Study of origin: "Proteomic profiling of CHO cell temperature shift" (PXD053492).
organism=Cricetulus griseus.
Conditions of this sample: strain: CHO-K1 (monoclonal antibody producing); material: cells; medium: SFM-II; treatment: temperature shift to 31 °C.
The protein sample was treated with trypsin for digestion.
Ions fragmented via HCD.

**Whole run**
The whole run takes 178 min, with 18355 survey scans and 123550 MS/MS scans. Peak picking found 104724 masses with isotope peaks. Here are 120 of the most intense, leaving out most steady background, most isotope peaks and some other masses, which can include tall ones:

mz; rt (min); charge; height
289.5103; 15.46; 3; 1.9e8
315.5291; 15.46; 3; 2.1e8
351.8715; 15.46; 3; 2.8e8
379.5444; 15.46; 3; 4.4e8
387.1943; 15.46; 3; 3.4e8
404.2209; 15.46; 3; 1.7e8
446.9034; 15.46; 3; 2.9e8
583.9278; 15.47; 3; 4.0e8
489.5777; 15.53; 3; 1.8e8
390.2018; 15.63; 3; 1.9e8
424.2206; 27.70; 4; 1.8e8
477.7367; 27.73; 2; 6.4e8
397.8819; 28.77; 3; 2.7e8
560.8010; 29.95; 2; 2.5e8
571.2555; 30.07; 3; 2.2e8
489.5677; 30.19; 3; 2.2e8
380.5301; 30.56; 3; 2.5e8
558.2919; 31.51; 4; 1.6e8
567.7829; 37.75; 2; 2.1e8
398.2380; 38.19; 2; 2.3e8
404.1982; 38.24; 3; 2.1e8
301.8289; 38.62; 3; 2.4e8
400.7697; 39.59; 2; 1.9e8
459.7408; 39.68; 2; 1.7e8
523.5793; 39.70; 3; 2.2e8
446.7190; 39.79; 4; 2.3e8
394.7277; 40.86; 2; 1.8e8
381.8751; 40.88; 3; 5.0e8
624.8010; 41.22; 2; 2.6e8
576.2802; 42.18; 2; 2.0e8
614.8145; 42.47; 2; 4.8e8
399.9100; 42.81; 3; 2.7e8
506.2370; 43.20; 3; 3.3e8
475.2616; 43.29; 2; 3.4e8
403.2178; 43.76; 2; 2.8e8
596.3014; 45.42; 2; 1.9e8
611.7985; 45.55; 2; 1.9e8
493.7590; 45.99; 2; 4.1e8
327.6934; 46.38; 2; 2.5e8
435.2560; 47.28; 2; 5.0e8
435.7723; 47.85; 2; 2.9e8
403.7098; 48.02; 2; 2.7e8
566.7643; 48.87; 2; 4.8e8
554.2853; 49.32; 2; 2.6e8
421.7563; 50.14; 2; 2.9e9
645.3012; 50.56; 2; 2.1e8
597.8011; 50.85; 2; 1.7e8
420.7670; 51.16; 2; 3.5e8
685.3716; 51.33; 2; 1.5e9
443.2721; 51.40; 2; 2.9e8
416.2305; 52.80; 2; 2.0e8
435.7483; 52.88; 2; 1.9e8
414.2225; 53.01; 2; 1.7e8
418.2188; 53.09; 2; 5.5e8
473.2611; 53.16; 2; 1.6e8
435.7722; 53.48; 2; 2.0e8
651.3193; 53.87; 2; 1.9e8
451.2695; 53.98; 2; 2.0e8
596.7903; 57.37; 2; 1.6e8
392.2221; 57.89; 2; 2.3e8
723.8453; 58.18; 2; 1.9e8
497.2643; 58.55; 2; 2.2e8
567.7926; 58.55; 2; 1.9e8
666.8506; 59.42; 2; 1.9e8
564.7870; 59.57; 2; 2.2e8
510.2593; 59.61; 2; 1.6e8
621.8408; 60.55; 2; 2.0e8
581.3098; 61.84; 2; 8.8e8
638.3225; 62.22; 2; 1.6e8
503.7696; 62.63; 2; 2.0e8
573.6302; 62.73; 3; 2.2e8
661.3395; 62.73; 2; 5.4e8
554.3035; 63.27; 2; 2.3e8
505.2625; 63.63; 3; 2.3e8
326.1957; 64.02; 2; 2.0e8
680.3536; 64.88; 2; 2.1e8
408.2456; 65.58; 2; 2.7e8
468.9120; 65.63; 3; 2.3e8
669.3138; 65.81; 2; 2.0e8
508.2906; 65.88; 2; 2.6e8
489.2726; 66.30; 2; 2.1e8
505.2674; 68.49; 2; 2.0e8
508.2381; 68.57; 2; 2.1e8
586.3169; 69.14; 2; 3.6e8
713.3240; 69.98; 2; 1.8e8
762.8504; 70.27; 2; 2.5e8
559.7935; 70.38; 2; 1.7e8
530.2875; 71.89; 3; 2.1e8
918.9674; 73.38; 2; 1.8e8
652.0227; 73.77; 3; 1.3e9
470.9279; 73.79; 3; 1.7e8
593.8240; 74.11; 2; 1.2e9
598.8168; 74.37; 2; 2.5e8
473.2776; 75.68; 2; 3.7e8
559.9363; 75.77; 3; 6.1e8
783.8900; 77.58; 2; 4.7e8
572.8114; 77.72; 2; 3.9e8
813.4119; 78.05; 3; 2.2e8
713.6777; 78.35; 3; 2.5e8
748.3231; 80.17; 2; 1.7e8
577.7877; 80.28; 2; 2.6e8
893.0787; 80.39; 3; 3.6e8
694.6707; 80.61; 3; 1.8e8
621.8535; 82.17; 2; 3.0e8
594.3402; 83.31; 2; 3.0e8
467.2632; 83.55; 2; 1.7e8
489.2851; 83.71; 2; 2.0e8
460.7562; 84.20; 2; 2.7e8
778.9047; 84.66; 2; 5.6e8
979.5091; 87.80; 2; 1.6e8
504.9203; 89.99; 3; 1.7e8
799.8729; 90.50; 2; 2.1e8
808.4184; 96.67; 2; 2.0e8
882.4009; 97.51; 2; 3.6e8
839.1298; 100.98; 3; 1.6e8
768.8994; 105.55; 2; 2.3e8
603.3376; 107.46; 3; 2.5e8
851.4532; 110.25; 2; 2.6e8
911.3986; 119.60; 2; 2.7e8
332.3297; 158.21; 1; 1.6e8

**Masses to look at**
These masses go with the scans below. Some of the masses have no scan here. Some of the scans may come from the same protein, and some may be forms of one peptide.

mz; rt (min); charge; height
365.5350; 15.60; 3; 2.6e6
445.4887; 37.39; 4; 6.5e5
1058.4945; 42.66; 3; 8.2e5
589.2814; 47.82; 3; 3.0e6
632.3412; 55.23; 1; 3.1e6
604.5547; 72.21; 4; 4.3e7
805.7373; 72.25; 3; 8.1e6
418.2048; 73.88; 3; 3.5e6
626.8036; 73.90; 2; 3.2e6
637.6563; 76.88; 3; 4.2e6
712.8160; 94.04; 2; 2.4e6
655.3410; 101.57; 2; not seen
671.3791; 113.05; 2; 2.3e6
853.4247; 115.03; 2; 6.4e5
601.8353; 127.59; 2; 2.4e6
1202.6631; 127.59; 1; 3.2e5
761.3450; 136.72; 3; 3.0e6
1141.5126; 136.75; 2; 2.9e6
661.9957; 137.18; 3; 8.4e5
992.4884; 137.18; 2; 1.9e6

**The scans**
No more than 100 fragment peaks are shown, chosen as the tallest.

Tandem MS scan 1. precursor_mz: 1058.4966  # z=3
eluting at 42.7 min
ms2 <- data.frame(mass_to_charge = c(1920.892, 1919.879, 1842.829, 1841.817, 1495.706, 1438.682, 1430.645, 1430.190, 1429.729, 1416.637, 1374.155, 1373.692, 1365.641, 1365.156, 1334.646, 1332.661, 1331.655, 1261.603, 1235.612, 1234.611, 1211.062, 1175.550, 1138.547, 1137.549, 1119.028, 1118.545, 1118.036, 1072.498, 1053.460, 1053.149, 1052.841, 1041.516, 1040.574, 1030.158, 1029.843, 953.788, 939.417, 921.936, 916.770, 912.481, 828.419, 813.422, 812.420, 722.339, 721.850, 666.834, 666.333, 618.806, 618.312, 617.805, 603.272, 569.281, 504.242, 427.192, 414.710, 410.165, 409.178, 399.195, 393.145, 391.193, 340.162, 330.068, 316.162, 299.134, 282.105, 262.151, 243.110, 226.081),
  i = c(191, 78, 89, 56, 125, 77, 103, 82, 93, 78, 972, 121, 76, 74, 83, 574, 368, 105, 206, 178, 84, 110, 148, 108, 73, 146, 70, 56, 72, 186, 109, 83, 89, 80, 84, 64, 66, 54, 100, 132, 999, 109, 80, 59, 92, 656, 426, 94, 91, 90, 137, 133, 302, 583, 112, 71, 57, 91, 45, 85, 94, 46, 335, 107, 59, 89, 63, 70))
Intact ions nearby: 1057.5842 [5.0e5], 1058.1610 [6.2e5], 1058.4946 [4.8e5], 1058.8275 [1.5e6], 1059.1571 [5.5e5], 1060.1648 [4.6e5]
Proposed peptide: SPNQPQTADTQSTGTAQ[+0.9840]QPPPPDPKPDESR [outside chance]; or SPNQPQTADTQSTGTAQQ[+0.9840]PPPPDPKPDESR [outside chance]; or SPNQPQTADTQ[+0.9840]STGTAQQPPPPDPKPDESR [outside chance]
Matched peaks (best match): 243.11 is NQ internal | 262.15 is y2 | 282.11 is b3-NH3 | 299.13 is b3 | 340.16 is PNQ internal | 391.19 is y3 | 409.18 is b4-H2O | 410.17 is b4-NH3 | 414.71 is y7²⁺ | 427.19 is b4 | 504.24 is PPPPD internal | 569.28 is y10²⁺ | 603.27 is y5 | 617.81 is y11²⁺ | 618.31 is y11²⁺+i | 666.33 is y12²⁺ | 666.83 is y12²⁺+i | 721.85 is y13-NH3²⁺ | 828.42 is y7 | 939.42 is b9 | 1118.04 is y21²⁺ | 1118.55 is y21²⁺+i | 1137.55 is y10 | 1138.55 is y10+i | 1175.55 is y22²⁺ | 1211.06 is y23²⁺ | 1234.61 is y11 | 1235.61 is y11+i | 1261.60 is y24²⁺ | 1331.66 is y12 | 1332.66 is y12+i | 1334.65 is b26²⁺ | 1365.16 is y26-H2O²⁺ | 1365.64 is y26-NH3²⁺ | 1374.16 is y26²⁺ | 1842.83 is b18

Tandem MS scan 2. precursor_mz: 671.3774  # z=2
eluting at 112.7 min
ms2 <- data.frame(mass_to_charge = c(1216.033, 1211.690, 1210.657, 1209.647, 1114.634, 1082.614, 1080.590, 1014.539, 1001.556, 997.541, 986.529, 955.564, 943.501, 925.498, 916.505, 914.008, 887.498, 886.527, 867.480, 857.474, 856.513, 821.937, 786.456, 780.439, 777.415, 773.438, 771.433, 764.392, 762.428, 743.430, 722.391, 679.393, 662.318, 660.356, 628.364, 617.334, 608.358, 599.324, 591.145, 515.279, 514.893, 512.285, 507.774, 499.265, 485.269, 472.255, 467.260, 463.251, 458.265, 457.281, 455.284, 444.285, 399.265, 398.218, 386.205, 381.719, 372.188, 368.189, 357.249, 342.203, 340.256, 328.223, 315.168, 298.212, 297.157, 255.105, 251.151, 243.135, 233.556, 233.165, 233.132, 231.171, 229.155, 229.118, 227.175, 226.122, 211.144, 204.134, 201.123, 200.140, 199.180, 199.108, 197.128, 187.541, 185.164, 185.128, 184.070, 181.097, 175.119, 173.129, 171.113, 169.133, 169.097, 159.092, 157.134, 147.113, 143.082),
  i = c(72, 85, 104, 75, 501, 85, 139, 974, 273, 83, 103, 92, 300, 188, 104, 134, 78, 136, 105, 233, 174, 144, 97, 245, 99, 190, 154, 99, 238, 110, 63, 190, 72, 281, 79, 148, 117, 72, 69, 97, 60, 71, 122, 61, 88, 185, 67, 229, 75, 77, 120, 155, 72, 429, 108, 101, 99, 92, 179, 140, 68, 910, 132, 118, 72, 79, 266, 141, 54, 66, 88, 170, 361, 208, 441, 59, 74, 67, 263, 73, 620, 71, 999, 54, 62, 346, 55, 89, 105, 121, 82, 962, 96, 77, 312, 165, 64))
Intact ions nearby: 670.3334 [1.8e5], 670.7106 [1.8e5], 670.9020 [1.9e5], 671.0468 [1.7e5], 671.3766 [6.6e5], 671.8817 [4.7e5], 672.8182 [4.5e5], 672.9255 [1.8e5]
Proposed peptide: IHFPLATYAPVI [secure]
Matched peaks: 231.17 is y2 | 251.15 is b2 | 328.22 is y3 | 381.72 is b7-H2O²⁺ | 398.22 is b3 | 399.27 is y4 | 463.25 is b8-H2O²⁺ | 472.26 is b8²⁺ | 507.77 is b9²⁺ | 608.36 is b5 | 679.39 is b6 | 762.43 is b7-H2O | 780.44 is b7 | 925.50 is b8-H2O | 943.50 is b8 | 1014.54 is b9 | 1210.66 is b11

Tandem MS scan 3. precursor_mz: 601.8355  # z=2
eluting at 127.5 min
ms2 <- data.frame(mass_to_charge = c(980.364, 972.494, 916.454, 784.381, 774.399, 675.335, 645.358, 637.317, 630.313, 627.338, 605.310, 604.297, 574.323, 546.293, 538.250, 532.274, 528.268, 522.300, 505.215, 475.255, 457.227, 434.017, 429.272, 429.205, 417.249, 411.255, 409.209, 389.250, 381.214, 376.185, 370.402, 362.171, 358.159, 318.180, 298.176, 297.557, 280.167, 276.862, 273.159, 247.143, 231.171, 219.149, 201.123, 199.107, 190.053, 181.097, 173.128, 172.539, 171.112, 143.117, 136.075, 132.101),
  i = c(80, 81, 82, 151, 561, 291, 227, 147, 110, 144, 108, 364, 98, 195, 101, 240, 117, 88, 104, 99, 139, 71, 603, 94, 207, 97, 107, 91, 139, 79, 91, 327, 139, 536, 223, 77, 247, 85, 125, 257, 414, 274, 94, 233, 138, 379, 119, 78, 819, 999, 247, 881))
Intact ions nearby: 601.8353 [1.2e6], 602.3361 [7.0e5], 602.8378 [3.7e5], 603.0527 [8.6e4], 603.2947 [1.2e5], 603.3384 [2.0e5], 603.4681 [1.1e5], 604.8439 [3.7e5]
Proposed peptide: AVFVDLEPTVI [secure]
Matched peaks: 132.10 is y1 | 143.12 is a2 | 171.11 is b2 | 173.13 is TV-CO internal | 181.10 is PT-H2O internal | 199.11 is PT internal | 201.12 is TV internal | 219.15 is VF-CO internal | 231.17 is y2 | 247.14 is VF internal | 280.17 is PTV-H2O internal | 298.18 is PTV internal | 318.18 is b3 | 358.16 is DLE internal | 362.17 is FVD internal | 411.26 is y4-H2O | 417.25 is b4 | 429.27 is y4 | 457.23 is VDLE internal | 475.26 is FVDL internal | 532.27 is b5 | 645.36 is b6 | 774.40 is b7 | 972.49 is b9

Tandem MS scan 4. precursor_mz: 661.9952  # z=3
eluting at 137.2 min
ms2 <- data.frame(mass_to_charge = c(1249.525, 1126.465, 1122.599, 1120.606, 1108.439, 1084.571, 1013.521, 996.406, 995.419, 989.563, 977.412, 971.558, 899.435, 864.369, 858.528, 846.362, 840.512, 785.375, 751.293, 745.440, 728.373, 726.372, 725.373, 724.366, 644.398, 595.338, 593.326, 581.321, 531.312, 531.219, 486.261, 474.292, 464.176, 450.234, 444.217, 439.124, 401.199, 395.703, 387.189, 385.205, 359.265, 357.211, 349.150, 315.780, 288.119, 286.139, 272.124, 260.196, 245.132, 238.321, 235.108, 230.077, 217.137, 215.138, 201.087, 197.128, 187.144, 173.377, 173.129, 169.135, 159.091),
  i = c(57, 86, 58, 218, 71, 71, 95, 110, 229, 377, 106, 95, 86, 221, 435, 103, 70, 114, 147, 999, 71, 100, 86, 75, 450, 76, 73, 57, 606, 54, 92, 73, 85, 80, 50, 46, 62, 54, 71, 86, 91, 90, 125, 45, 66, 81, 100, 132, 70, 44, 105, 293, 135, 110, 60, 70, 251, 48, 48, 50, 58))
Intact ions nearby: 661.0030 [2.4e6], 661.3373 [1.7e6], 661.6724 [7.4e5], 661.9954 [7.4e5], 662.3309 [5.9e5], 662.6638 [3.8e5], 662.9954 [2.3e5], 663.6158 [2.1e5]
Proposed peptide: GGDFSSAELMMLTIGDVIK [secure]
Matched peaks: 187.14 is LT-CO internal | 197.13 is LT-H2O internal | 201.09 is AE internal | 215.14 is LT internal | 217.14 is LM-CO internal | 230.08 is b3 | 235.11 is FS internal | 245.13 is LM internal | 260.20 is y2 | 272.12 is GDV internal | 286.14 is IGD internal | 288.12 is SAE internal | 359.27 is y3 | 385.21 is IGDV internal | 387.19 is TIGD internal | 401.20 is SAEL internal | 464.18 is b5 | 474.29 is y4 | 531.31 is y5 | 644.40 is y6 | 745.44 is y7 | 751.29 is b8 | 840.51 is y8-H2O | 846.36 is b9-H2O | 858.53 is y8 | 864.37 is b9 | 971.56 is y9-H2O | 977.41 is b10-H2O | 989.56 is y9 | 995.42 is b10 | 1108.44 is b11-H2O | 1120.61 is y10 | 1126.47 is b11

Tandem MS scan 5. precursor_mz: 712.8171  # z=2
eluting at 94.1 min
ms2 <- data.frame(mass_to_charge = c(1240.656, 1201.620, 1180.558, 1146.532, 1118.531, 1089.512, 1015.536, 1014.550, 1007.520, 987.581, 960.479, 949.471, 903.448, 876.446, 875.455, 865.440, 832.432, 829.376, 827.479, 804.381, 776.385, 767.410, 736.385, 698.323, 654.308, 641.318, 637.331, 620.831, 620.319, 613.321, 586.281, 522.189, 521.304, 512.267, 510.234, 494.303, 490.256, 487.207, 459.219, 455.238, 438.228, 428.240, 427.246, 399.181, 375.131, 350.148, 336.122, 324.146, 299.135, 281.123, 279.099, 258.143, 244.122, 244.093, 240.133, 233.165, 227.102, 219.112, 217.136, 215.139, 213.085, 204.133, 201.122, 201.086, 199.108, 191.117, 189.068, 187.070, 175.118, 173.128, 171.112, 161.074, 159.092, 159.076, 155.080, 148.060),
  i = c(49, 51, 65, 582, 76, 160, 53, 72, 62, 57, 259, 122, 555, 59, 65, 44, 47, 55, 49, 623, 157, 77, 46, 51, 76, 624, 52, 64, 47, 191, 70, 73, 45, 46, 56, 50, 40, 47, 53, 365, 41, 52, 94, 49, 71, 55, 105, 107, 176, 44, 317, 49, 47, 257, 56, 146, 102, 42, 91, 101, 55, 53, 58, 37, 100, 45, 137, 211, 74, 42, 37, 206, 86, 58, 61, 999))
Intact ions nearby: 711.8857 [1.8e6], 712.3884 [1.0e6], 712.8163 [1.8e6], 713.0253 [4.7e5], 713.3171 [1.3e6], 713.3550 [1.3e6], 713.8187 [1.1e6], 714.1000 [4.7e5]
Proposed peptide: AFVHWYVGEGME [secure]
Matched peaks: 148.06 is y1 | 159.08 is GE-CO internal | 159.09 is imm W | 161.07 is GM-CO internal | 187.07 is GE internal | 189.07 is GM internal | 191.12 is a2 | 219.11 is b2 | 244.09 is GEG internal | 279.10 is y2 | 324.15 is HW internal | 336.12 is y3 | 350.15 is WY internal | 375.13 is GEGM internal | 427.25 is a4 | 455.24 is b4 | 487.21 is HWY internal | 522.19 is y5 | 613.32 is a5 | 641.32 is b5 | 776.39 is a6 | 804.38 is b6 | 875.46 is a7 | 903.45 is b7 | 1089.51 is b9 | 1146.53 is b10

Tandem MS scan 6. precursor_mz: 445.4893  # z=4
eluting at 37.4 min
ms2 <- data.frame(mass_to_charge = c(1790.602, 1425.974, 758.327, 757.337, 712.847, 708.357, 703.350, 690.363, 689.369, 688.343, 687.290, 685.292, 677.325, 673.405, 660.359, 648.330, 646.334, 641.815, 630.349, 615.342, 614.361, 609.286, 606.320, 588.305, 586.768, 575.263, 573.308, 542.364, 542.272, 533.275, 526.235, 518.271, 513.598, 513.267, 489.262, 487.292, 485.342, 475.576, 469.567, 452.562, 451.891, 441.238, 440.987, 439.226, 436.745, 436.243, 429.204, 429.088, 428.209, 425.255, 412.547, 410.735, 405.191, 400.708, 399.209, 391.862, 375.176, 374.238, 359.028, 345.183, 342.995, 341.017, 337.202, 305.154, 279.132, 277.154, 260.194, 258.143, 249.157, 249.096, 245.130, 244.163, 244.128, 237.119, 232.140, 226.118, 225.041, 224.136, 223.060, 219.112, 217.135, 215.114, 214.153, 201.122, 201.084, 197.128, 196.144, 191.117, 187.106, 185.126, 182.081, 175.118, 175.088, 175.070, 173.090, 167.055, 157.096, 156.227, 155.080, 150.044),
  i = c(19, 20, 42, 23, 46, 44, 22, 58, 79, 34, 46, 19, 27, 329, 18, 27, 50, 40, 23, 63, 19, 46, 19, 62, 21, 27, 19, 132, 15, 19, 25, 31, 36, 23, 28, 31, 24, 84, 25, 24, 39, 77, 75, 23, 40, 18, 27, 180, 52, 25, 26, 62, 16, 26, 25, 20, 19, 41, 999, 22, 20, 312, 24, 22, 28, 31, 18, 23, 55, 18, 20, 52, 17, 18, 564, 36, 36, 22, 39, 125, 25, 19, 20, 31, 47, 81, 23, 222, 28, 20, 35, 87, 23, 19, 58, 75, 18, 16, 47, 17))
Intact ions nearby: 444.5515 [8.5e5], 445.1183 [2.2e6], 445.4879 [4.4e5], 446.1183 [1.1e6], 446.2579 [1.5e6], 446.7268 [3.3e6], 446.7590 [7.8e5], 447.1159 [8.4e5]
Proposed peptide: QLIAAHEQGKDVDLNK [probable]
Matched peaks: 214.15 is a2 | 224.14 is b2-H2O | 244.13 is y2-NH3 | 245.13 is y4²⁺ | 374.24 is y3 | 428.21 is y11³⁺ | 440.99 is precursor-H2O⁴⁺ | 441.24 is precursor-NH3⁴⁺ | 451.89 is y12³⁺ | 475.58 is y13³⁺ | 489.26 is y4 | 513.27 is y14³⁺ | 513.60 is y14³⁺+i | 641.82 is y11²⁺ | 677.33 is y12²⁺ | 703.35 is y6 | 712.85 is y13²⁺

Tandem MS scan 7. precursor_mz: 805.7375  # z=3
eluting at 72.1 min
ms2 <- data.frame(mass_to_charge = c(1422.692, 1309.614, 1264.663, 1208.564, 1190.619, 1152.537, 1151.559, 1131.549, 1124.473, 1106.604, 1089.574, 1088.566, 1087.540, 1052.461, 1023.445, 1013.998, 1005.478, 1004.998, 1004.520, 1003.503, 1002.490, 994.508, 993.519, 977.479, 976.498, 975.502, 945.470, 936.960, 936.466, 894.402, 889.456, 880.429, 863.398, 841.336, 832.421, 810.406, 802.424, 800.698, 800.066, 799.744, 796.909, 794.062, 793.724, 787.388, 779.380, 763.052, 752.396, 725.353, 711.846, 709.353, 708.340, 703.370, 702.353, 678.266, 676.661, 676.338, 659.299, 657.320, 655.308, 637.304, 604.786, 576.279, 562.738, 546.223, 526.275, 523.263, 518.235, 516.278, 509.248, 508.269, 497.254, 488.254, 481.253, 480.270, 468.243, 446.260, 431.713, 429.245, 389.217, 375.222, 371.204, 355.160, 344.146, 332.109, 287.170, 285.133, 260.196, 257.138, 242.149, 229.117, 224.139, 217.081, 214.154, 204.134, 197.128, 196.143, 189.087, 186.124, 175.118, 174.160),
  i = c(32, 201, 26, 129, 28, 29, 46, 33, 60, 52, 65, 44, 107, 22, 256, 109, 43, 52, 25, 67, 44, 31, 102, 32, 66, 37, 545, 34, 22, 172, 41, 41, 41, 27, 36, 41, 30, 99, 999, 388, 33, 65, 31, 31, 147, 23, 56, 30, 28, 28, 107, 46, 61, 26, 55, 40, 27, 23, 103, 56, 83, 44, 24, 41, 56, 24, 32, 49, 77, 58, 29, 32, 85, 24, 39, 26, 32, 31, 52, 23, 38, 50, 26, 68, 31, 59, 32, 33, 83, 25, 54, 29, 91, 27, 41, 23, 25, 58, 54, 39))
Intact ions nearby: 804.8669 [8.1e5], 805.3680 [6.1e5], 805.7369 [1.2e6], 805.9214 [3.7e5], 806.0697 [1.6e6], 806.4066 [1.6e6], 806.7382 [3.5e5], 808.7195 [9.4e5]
Proposed peptide: QLFHPEQLITGKEDAANNYAR [secure]
Matched peaks: 175.12 is y1 | 186.12 is GK internal | 214.15 is a2 | 224.14 is b2-H2O | 242.15 is b2 | 257.14 is FH-CO internal | 285.13 is FH internal | 287.17 is TGK internal | 355.16 is PEQ internal | 371.20 is b3-H2O | 389.22 is b3 | 431.71 is b7-H2O²⁺ | 468.24 is PEQL internal | 488.25 is b8-H2O²⁺ | 497.25 is b8²⁺ | 508.27 is b4-H2O | 509.25 is b4-NH3 | 523.26 is y4 | 526.28 is b4 | 576.28 is y10²⁺ | 604.79 is y11²⁺ | 637.30 is y5 | 655.31 is y12²⁺ | 676.34 is y18³⁺ | 708.34 is y6 | 711.85 is y13²⁺ | 725.35 is y19³⁺ | 752.40 is b13-H2O²⁺ | 763.05 is y20³⁺ | 779.38 is y7 | 799.74 is precursor-H2O³⁺ | 800.07 is precursor-NH3³⁺ | 810.41 is b14-NH3²⁺ | 832.42 is y15²⁺ | 863.40 is b7-NH3 | 880.43 is b7 | 894.40 is y8 | 936.47 is y17-H2O²⁺ | 936.96 is y17-NH3²⁺ | 945.47 is y17²⁺ | 975.50 is b8-H2O | 976.50 is b8-NH3 | 993.52 is b8 | 1005.00 is y18-H2O²⁺ | 1005.48 is y18-NH3²⁺ | 1014.00 is y18²⁺ | 1023.45 is y9 | 1087.54 is y19²⁺ | 1089.57 is b9-NH3 | 1106.60 is b9 | 1190.62 is b10-NH3 | 1208.56 is y11 | 1264.66 is b11 | 1309.61 is y12 | 1422.69 is y13

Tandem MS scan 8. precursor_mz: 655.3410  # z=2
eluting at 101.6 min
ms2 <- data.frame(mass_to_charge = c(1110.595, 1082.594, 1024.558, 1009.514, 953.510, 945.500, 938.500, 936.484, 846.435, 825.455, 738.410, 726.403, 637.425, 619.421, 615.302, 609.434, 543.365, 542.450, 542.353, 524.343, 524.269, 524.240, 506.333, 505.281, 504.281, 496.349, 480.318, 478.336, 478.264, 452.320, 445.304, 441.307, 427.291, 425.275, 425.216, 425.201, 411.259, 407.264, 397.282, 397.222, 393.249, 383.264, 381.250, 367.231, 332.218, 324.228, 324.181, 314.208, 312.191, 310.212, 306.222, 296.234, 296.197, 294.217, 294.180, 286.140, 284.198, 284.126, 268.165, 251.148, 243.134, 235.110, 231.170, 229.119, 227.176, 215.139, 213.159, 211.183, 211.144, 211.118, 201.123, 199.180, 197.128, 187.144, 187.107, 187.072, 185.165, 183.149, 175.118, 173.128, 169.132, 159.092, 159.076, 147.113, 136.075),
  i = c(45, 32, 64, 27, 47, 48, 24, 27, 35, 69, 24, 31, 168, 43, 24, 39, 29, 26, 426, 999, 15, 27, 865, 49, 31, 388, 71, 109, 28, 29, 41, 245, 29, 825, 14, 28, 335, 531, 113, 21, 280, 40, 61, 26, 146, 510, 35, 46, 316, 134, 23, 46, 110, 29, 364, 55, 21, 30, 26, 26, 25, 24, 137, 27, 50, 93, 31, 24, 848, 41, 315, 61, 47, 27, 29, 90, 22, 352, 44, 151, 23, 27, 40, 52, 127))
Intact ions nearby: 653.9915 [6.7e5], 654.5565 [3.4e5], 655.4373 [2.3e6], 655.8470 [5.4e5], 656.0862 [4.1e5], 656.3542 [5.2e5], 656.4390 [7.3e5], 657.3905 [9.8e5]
Proposed peptide: GEVAQSFLSMIK [probable]
Matched peaks: 147.11 is y1 | 159.08 is a2 | 187.07 is b2 | 286.14 is b3 | 478.26 is y4 | 738.41 is y6 | 825.46 is y7 | 936.48 is y8-NH3 | 953.51 is y8 | 1024.56 is y9

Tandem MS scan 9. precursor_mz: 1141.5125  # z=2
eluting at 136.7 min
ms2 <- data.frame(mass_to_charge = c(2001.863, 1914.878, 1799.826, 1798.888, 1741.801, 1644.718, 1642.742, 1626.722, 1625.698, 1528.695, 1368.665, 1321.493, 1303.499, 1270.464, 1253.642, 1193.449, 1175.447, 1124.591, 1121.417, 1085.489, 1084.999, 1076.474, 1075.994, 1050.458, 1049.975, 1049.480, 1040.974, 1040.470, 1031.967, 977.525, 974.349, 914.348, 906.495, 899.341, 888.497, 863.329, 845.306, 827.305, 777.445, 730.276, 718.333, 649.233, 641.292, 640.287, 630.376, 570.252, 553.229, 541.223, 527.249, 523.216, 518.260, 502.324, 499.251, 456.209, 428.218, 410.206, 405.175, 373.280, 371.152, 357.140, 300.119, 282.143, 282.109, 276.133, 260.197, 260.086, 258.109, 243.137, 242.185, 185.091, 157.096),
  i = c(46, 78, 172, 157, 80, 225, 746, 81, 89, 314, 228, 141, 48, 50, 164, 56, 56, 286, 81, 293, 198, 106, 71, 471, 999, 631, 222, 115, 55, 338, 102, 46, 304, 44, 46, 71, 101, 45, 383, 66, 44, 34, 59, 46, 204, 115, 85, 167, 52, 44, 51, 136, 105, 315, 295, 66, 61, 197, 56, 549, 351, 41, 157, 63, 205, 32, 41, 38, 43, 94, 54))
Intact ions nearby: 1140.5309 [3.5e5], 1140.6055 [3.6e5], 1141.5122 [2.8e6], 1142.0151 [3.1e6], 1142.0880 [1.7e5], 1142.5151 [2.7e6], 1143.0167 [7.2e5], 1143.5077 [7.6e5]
Proposed peptide: [+42.0106]-AAPSDGVNC[+57.0215]DEFAEFQELLK [secure]
Matched peaks: 157.10 is a2 | 185.09 is b2 | 242.19 is y2-H2O | 258.11 is QE internal | 260.09 is SDG internal | 260.20 is y2 | 276.13 is FQ internal | 282.11 is PSD-H2O internal | 282.14 is b3 | 300.12 is PSD internal | 357.14 is PSDG internal | 371.15 is APSD internal | 373.28 is y3 | 405.18 is EFQ internal | 456.21 is PSDGV internal | 502.32 is y4 | 518.26 is FQEL internal | 523.22 is b6-H2O | 541.22 is b6 | 570.25 is PSDGVN internal | 630.38 is y5 | 640.29 is b7 | 777.45 is y6 | 888.50 is y7-H2O | 906.50 is y7 | 977.53 is y8 | 1040.47 is y18-H2O²⁺ | 1040.97 is y18-NH3²⁺ | 1049.48 is y18²⁺ | 1049.98 is y18²⁺+i | 1075.99 is y19-H2O²⁺ | 1076.47 is y19-NH3²⁺ | 1085.00 is y19²⁺ | 1124.59 is y9 | 1253.64 is y10 | 1368.67 is y11 | 1528.70 is y12 | 1625.70 is y13-NH3 | 1642.74 is y13 | 1741.80 is y14

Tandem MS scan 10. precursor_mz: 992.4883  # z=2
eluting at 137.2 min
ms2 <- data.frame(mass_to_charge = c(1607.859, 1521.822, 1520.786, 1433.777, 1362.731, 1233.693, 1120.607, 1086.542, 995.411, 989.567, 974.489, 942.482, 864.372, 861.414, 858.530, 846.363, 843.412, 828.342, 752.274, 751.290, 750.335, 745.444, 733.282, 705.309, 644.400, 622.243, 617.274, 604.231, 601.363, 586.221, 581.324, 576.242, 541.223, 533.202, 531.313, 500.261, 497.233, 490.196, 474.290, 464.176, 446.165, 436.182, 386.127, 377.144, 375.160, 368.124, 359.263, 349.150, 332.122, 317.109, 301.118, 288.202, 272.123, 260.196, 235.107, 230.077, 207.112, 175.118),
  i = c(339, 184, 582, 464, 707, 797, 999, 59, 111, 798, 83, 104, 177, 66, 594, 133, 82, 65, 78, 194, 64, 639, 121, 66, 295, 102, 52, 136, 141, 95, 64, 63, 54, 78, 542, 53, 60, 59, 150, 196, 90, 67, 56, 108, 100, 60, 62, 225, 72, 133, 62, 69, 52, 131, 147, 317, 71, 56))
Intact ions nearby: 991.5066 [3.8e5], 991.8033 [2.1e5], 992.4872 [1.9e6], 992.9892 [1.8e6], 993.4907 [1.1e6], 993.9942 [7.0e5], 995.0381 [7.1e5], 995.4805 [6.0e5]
Same neutral mass as scan 4, at another charge and at about the same time. Shared peaks include scan 4's y3, y4, y5, y6, y7, y8, y9 and y10.
Proposed peptide: GGDFSSAELMMLTIGDVIK [secure]
Matched peaks: 207.11 is FS-CO internal | 230.08 is b3 | 235.11 is FS internal | 260.20 is y2 | 272.12 is GDV internal | 349.15 is a4 | 359.26 is y3 | 377.14 is b4 | 436.18 is a5 | 446.17 is b5-H2O | 464.18 is b5 | 474.29 is y4 | 531.31 is y5 | 533.20 is b6-H2O | 604.23 is b7-H2O | 622.24 is b7 | 644.40 is y6 | 733.28 is b8-H2O | 745.44 is y7 | 751.29 is b8 | 846.36 is b9-H2O | 858.53 is y8 | 864.37 is b9 | 989.57 is y9 | 995.41 is b10 | 1120.61 is y10 | 1233.69 is y11 | 1362.73 is y12 | 1433.78 is y13 | 1520.79 is y14

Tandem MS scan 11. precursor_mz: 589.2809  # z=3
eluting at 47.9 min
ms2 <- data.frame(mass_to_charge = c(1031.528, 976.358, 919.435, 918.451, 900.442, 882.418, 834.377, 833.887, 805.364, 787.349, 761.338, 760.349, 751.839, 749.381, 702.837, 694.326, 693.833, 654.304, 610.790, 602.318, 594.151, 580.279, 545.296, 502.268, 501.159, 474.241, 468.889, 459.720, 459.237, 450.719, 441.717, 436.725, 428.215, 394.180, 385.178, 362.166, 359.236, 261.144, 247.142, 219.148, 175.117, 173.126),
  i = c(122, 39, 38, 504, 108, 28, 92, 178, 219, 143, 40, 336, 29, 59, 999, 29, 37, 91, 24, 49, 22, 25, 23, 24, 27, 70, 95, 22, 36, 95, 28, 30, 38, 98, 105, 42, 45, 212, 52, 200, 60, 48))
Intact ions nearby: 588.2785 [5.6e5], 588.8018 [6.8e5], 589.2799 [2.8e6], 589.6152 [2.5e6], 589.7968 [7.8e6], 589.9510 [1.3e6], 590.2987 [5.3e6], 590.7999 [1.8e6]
Proposed peptide: VFDPSSSENREETLR [secure]
Matched peaks: 175.12 is y1 | 219.15 is a2 | 247.14 is b2 | 362.17 is b3 | 450.72 is y7-NH3²⁺ | 459.24 is y7²⁺ | 468.89 is y12³⁺ | 610.79 is y10²⁺ | 654.30 is y11²⁺ | 693.83 is y12-H2O²⁺ | 694.33 is y12-NH3²⁺ | 702.84 is y12²⁺ | 751.84 is y13-NH3²⁺ | 760.35 is y13²⁺ | 787.35 is b14-H2O²⁺ | 833.89 is y14²⁺ | 900.44 is y7-NH3

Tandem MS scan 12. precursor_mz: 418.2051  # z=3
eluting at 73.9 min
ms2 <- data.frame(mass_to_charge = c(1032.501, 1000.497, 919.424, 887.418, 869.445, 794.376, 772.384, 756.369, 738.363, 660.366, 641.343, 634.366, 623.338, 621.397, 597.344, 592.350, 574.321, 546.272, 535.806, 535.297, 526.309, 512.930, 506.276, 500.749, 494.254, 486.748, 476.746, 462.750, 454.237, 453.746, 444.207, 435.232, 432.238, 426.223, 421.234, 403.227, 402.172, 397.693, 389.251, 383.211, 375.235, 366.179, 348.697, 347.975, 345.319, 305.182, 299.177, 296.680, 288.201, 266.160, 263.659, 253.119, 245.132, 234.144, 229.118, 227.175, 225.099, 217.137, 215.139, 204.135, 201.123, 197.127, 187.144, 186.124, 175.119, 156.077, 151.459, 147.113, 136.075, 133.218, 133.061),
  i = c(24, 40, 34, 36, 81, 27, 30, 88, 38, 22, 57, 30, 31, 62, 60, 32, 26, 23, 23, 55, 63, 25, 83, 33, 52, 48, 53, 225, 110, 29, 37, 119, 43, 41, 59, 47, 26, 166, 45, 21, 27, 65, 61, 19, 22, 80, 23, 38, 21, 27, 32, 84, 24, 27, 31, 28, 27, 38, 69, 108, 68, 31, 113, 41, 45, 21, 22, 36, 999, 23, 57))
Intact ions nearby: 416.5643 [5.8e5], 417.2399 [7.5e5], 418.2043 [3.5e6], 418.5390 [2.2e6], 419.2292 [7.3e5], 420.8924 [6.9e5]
Proposed peptide: LDHKFDLMYA [secure]
Matched peaks: 136.08 is imm Y | 201.12 is a2 | 217.14 is LM-CO internal | 229.12 is b2 | 245.13 is LM internal | 253.12 is y2 | 266.16 is HK internal | 366.18 is b3 | 426.22 is b7-H2O²⁺ | 435.23 is b7²⁺ | 500.75 is b8²⁺ | 623.34 is b5-H2O | 641.34 is b5 | 738.36 is b6-H2O | 756.37 is b6 | 869.45 is b7 | 1000.50 is b8

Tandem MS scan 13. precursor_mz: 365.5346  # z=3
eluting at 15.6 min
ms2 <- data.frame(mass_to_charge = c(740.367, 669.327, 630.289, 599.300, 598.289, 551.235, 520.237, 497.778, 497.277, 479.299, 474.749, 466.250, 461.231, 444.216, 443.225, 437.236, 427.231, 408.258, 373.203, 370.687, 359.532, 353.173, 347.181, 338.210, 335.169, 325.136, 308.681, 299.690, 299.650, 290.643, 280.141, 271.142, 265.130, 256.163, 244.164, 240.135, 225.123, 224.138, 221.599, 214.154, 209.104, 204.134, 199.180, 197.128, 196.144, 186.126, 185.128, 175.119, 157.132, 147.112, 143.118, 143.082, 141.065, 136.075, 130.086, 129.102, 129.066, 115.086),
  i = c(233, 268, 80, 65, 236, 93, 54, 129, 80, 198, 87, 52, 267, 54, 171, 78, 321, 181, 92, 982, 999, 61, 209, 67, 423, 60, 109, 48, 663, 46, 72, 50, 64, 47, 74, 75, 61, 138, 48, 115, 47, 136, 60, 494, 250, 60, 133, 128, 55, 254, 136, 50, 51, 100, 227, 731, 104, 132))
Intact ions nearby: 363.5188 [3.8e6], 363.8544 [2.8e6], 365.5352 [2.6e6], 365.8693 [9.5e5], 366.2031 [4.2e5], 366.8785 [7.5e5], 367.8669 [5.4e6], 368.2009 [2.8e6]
Proposed peptide: QLIAAHEQGK [secure]
Matched peaks: 115.09 is AA-CO internal | 129.10 is y1-H2O | 130.09 is y1-NH3 | 143.08 is AA internal | 147.11 is y1 | 157.13 is IA-CO internal | 185.13 is IA internal | 204.13 is y2 | 209.10 is AH internal | 214.15 is a2 | 224.14 is b2-H2O | 225.12 is b2-NH3 | 256.16 is IAA internal | 280.14 is AAH internal | 290.64 is y5-H2O²⁺ | 299.65 is y5²⁺ | 308.68 is b6-H2O²⁺ | 335.17 is y6²⁺ | 338.21 is b3-NH3 | 359.53 is precursor-H2O³⁺ | 370.69 is y7²⁺ | 373.20 is b7-H2O²⁺ | 408.26 is b4-H2O | 427.23 is y8²⁺ | 437.24 is b8-H2O²⁺ | 443.23 is y4-H2O | 461.23 is y4 | 474.75 is b9²⁺ | 479.30 is b5-H2O | 598.29 is y5 | 669.33 is y6 | 740.37 is y7

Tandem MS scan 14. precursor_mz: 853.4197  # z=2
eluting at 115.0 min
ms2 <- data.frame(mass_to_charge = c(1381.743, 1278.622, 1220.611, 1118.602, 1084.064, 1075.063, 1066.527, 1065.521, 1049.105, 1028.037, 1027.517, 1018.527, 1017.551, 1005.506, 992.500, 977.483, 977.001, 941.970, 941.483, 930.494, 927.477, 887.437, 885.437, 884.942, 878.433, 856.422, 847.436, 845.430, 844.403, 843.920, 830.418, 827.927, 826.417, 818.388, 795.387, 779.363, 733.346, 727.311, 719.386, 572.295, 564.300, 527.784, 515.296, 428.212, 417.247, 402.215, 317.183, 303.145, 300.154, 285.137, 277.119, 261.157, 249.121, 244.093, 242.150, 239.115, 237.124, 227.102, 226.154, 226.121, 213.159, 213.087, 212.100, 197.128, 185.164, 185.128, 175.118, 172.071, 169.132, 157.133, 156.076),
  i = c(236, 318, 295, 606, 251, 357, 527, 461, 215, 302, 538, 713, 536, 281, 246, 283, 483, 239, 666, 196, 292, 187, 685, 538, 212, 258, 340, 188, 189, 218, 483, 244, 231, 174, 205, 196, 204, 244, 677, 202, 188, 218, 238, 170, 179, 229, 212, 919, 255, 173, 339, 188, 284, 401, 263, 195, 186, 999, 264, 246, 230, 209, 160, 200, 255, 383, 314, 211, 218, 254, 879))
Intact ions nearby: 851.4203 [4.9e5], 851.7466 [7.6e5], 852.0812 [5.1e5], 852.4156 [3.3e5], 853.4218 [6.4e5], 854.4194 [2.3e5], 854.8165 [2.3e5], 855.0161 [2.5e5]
Proposed peptide: LADQC[+57.0215]TGLQGFLVFH [secure]
Matched peaks: 156.08 is y1 | 157.13 is a2 | 185.13 is b2 | 300.15 is b3 | 303.15 is y2 | 402.22 is y3 | 417.25 is GFLV internal | 428.21 is b4 | 515.30 is y4 | 719.39 is y6 | 830.42 is y7-NH3 | 844.40 is precursor-H2O²⁺ | 847.44 is y7 | 1017.55 is y9 | 1118.60 is y10 | 1278.62 is y11

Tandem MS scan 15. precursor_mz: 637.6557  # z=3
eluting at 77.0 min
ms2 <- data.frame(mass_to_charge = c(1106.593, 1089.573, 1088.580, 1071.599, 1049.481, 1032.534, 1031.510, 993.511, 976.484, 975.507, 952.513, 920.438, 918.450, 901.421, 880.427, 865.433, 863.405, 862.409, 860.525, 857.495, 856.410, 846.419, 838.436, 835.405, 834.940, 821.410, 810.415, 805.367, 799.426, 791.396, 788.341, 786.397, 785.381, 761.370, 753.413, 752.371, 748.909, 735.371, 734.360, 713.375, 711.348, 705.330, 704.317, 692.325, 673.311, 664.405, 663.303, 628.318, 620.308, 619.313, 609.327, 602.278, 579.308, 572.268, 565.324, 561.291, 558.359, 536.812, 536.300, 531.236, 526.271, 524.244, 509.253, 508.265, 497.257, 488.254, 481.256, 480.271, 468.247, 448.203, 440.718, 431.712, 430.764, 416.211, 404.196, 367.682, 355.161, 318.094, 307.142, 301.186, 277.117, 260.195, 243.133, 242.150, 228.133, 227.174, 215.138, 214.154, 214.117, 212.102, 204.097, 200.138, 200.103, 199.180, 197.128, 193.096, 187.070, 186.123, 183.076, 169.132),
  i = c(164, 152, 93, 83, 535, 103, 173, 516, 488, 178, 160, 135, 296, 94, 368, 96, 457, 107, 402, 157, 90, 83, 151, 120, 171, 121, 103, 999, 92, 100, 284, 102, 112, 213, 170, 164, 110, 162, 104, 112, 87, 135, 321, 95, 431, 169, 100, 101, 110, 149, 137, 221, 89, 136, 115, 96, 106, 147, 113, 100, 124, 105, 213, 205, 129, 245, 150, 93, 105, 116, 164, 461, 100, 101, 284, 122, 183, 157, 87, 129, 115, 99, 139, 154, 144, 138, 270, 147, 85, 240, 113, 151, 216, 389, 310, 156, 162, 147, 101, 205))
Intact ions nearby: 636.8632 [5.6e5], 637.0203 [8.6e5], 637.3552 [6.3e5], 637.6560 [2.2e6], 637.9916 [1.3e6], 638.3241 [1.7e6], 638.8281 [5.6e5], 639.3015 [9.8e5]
Against scan 7, this peptide measures about 504.25 Da lighter. Shared peaks include that scan's b2, b4, b7, b8, b8²⁺ and b9. Shifted by that mass, divided by the ion's charge: that scan's y6 to 204.10 (y2 here), y11 to 704.32 (y7 here), y12 to 805.37 (y8 here), y13 to 918.45 (y9 here), y19²⁺ to 835.41 (y15²⁺ here).
Proposed peptide: QLFHPEQLITGKEDAAN [secure]
Matched peaks: 186.12 is GK internal | 187.07 is y2-NH3 | 197.13 is IT-H2O internal | 199.18 is LI-CO internal | 204.10 is y2 | 214.15 is a2 | 215.14 is IT internal | 227.17 is LI internal | 242.15 is b2 | 355.16 is PEQ internal | 367.68 is b6-H2O²⁺ | 416.21 is TGKE internal | 431.71 is b7-H2O²⁺ | 440.72 is b7²⁺ | 468.25 is PEQL internal | 488.25 is b8-H2O²⁺ | 497.26 is b8²⁺ | 508.27 is b4-H2O | 509.25 is b4-NH3 | 526.27 is b4 | 704.32 is y7 | 734.36 is b6-H2O | 752.37 is b6 | 788.34 is y8-NH3 | 805.37 is y8 | 835.41 is y15²⁺ | 862.41 is b7-H2O | 863.41 is b7-NH3 | 880.43 is b7 | 901.42 is y9-NH3 | 918.45 is y9 | 975.51 is b8-H2O | 976.48 is b8-NH3 | 993.51 is b8 | 1088.58 is b9-H2O | 1089.57 is b9-NH3 | 1106.59 is b9

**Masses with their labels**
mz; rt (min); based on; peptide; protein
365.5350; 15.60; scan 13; QLIAAHEQGK; Elp3
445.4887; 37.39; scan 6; QLIAAHEQGKDVDLNK; Elp3
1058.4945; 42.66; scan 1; SPNQPQTADTQSTGTAQ[+0.9840]QPPPPDPKPDESR (site uncertain); Tgoln2
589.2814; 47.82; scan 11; VFDPSSSENREETLR; Tgoln2
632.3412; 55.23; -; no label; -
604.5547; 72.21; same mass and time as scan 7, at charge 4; QLFHPEQLITGKEDAANNYAR; TUBA1B (or a close relative)
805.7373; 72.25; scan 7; QLFHPEQLITGKEDAANNYAR; TUBA1B (or a close relative)
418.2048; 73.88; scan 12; LDHKFDLMYA; TUBA1B (or a close relative)
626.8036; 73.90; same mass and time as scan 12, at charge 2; LDHKFDLMYA; TUBA1B (or a close relative)
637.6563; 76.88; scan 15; QLFHPEQLITGKEDAAN; TUBA1B (or a close relative)
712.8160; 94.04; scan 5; AFVHWYVGEGME; TUBA1B (or a close relative)
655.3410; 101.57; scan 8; GEVAQSFLSMIK; Urb2
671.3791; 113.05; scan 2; IHFPLATYAPVI; TUBA1B (or a close relative)
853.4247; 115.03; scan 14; LADQC[+57.0215]TGLQGFLVFH; TUBA1B (or a close relative)
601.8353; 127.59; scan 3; AVFVDLEPTVI; TUBA1B (or a close relative)
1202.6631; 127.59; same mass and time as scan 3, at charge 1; AVFVDLEPTVI; TUBA1B (or a close relative)
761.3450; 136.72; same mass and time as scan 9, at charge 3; [+42.0106]-AAPSDGVNC[+57.0215]DEFAEFQELLK; Mix23
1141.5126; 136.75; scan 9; [+42.0106]-AAPSDGVNC[+57.0215]DEFAEFQELLK; Mix23
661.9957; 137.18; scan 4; GGDFSSAELMMLTIGDVIK; Elp3
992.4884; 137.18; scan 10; GGDFSSAELMMLTIGDVIK; Elp3

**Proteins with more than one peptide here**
- Scans 1 and 11: 2 peptides of Trans-Golgi network integral membrane protein 2 (Tgoln2, A0A9J7GGY1). These scans cover residues 403-432 and 533-547 of its 624 residues.
- Scans 2, 3, 5, 7, 12, 14 and 15: 7 peptides of Tubulin alpha-1B chain (TUBA1B, P68361). These scans cover residues 65-75, 85-105, 125-139, 265-276, 391-400 and 403-414 of its 451 residues. Each could also come from a close relative.
- Scans 4, 6, 10 and 13: 3 peptides of Elongator complex protein 3 (Elp3, G3I6L2). These scans cover residues 15-49 of its 556 residues.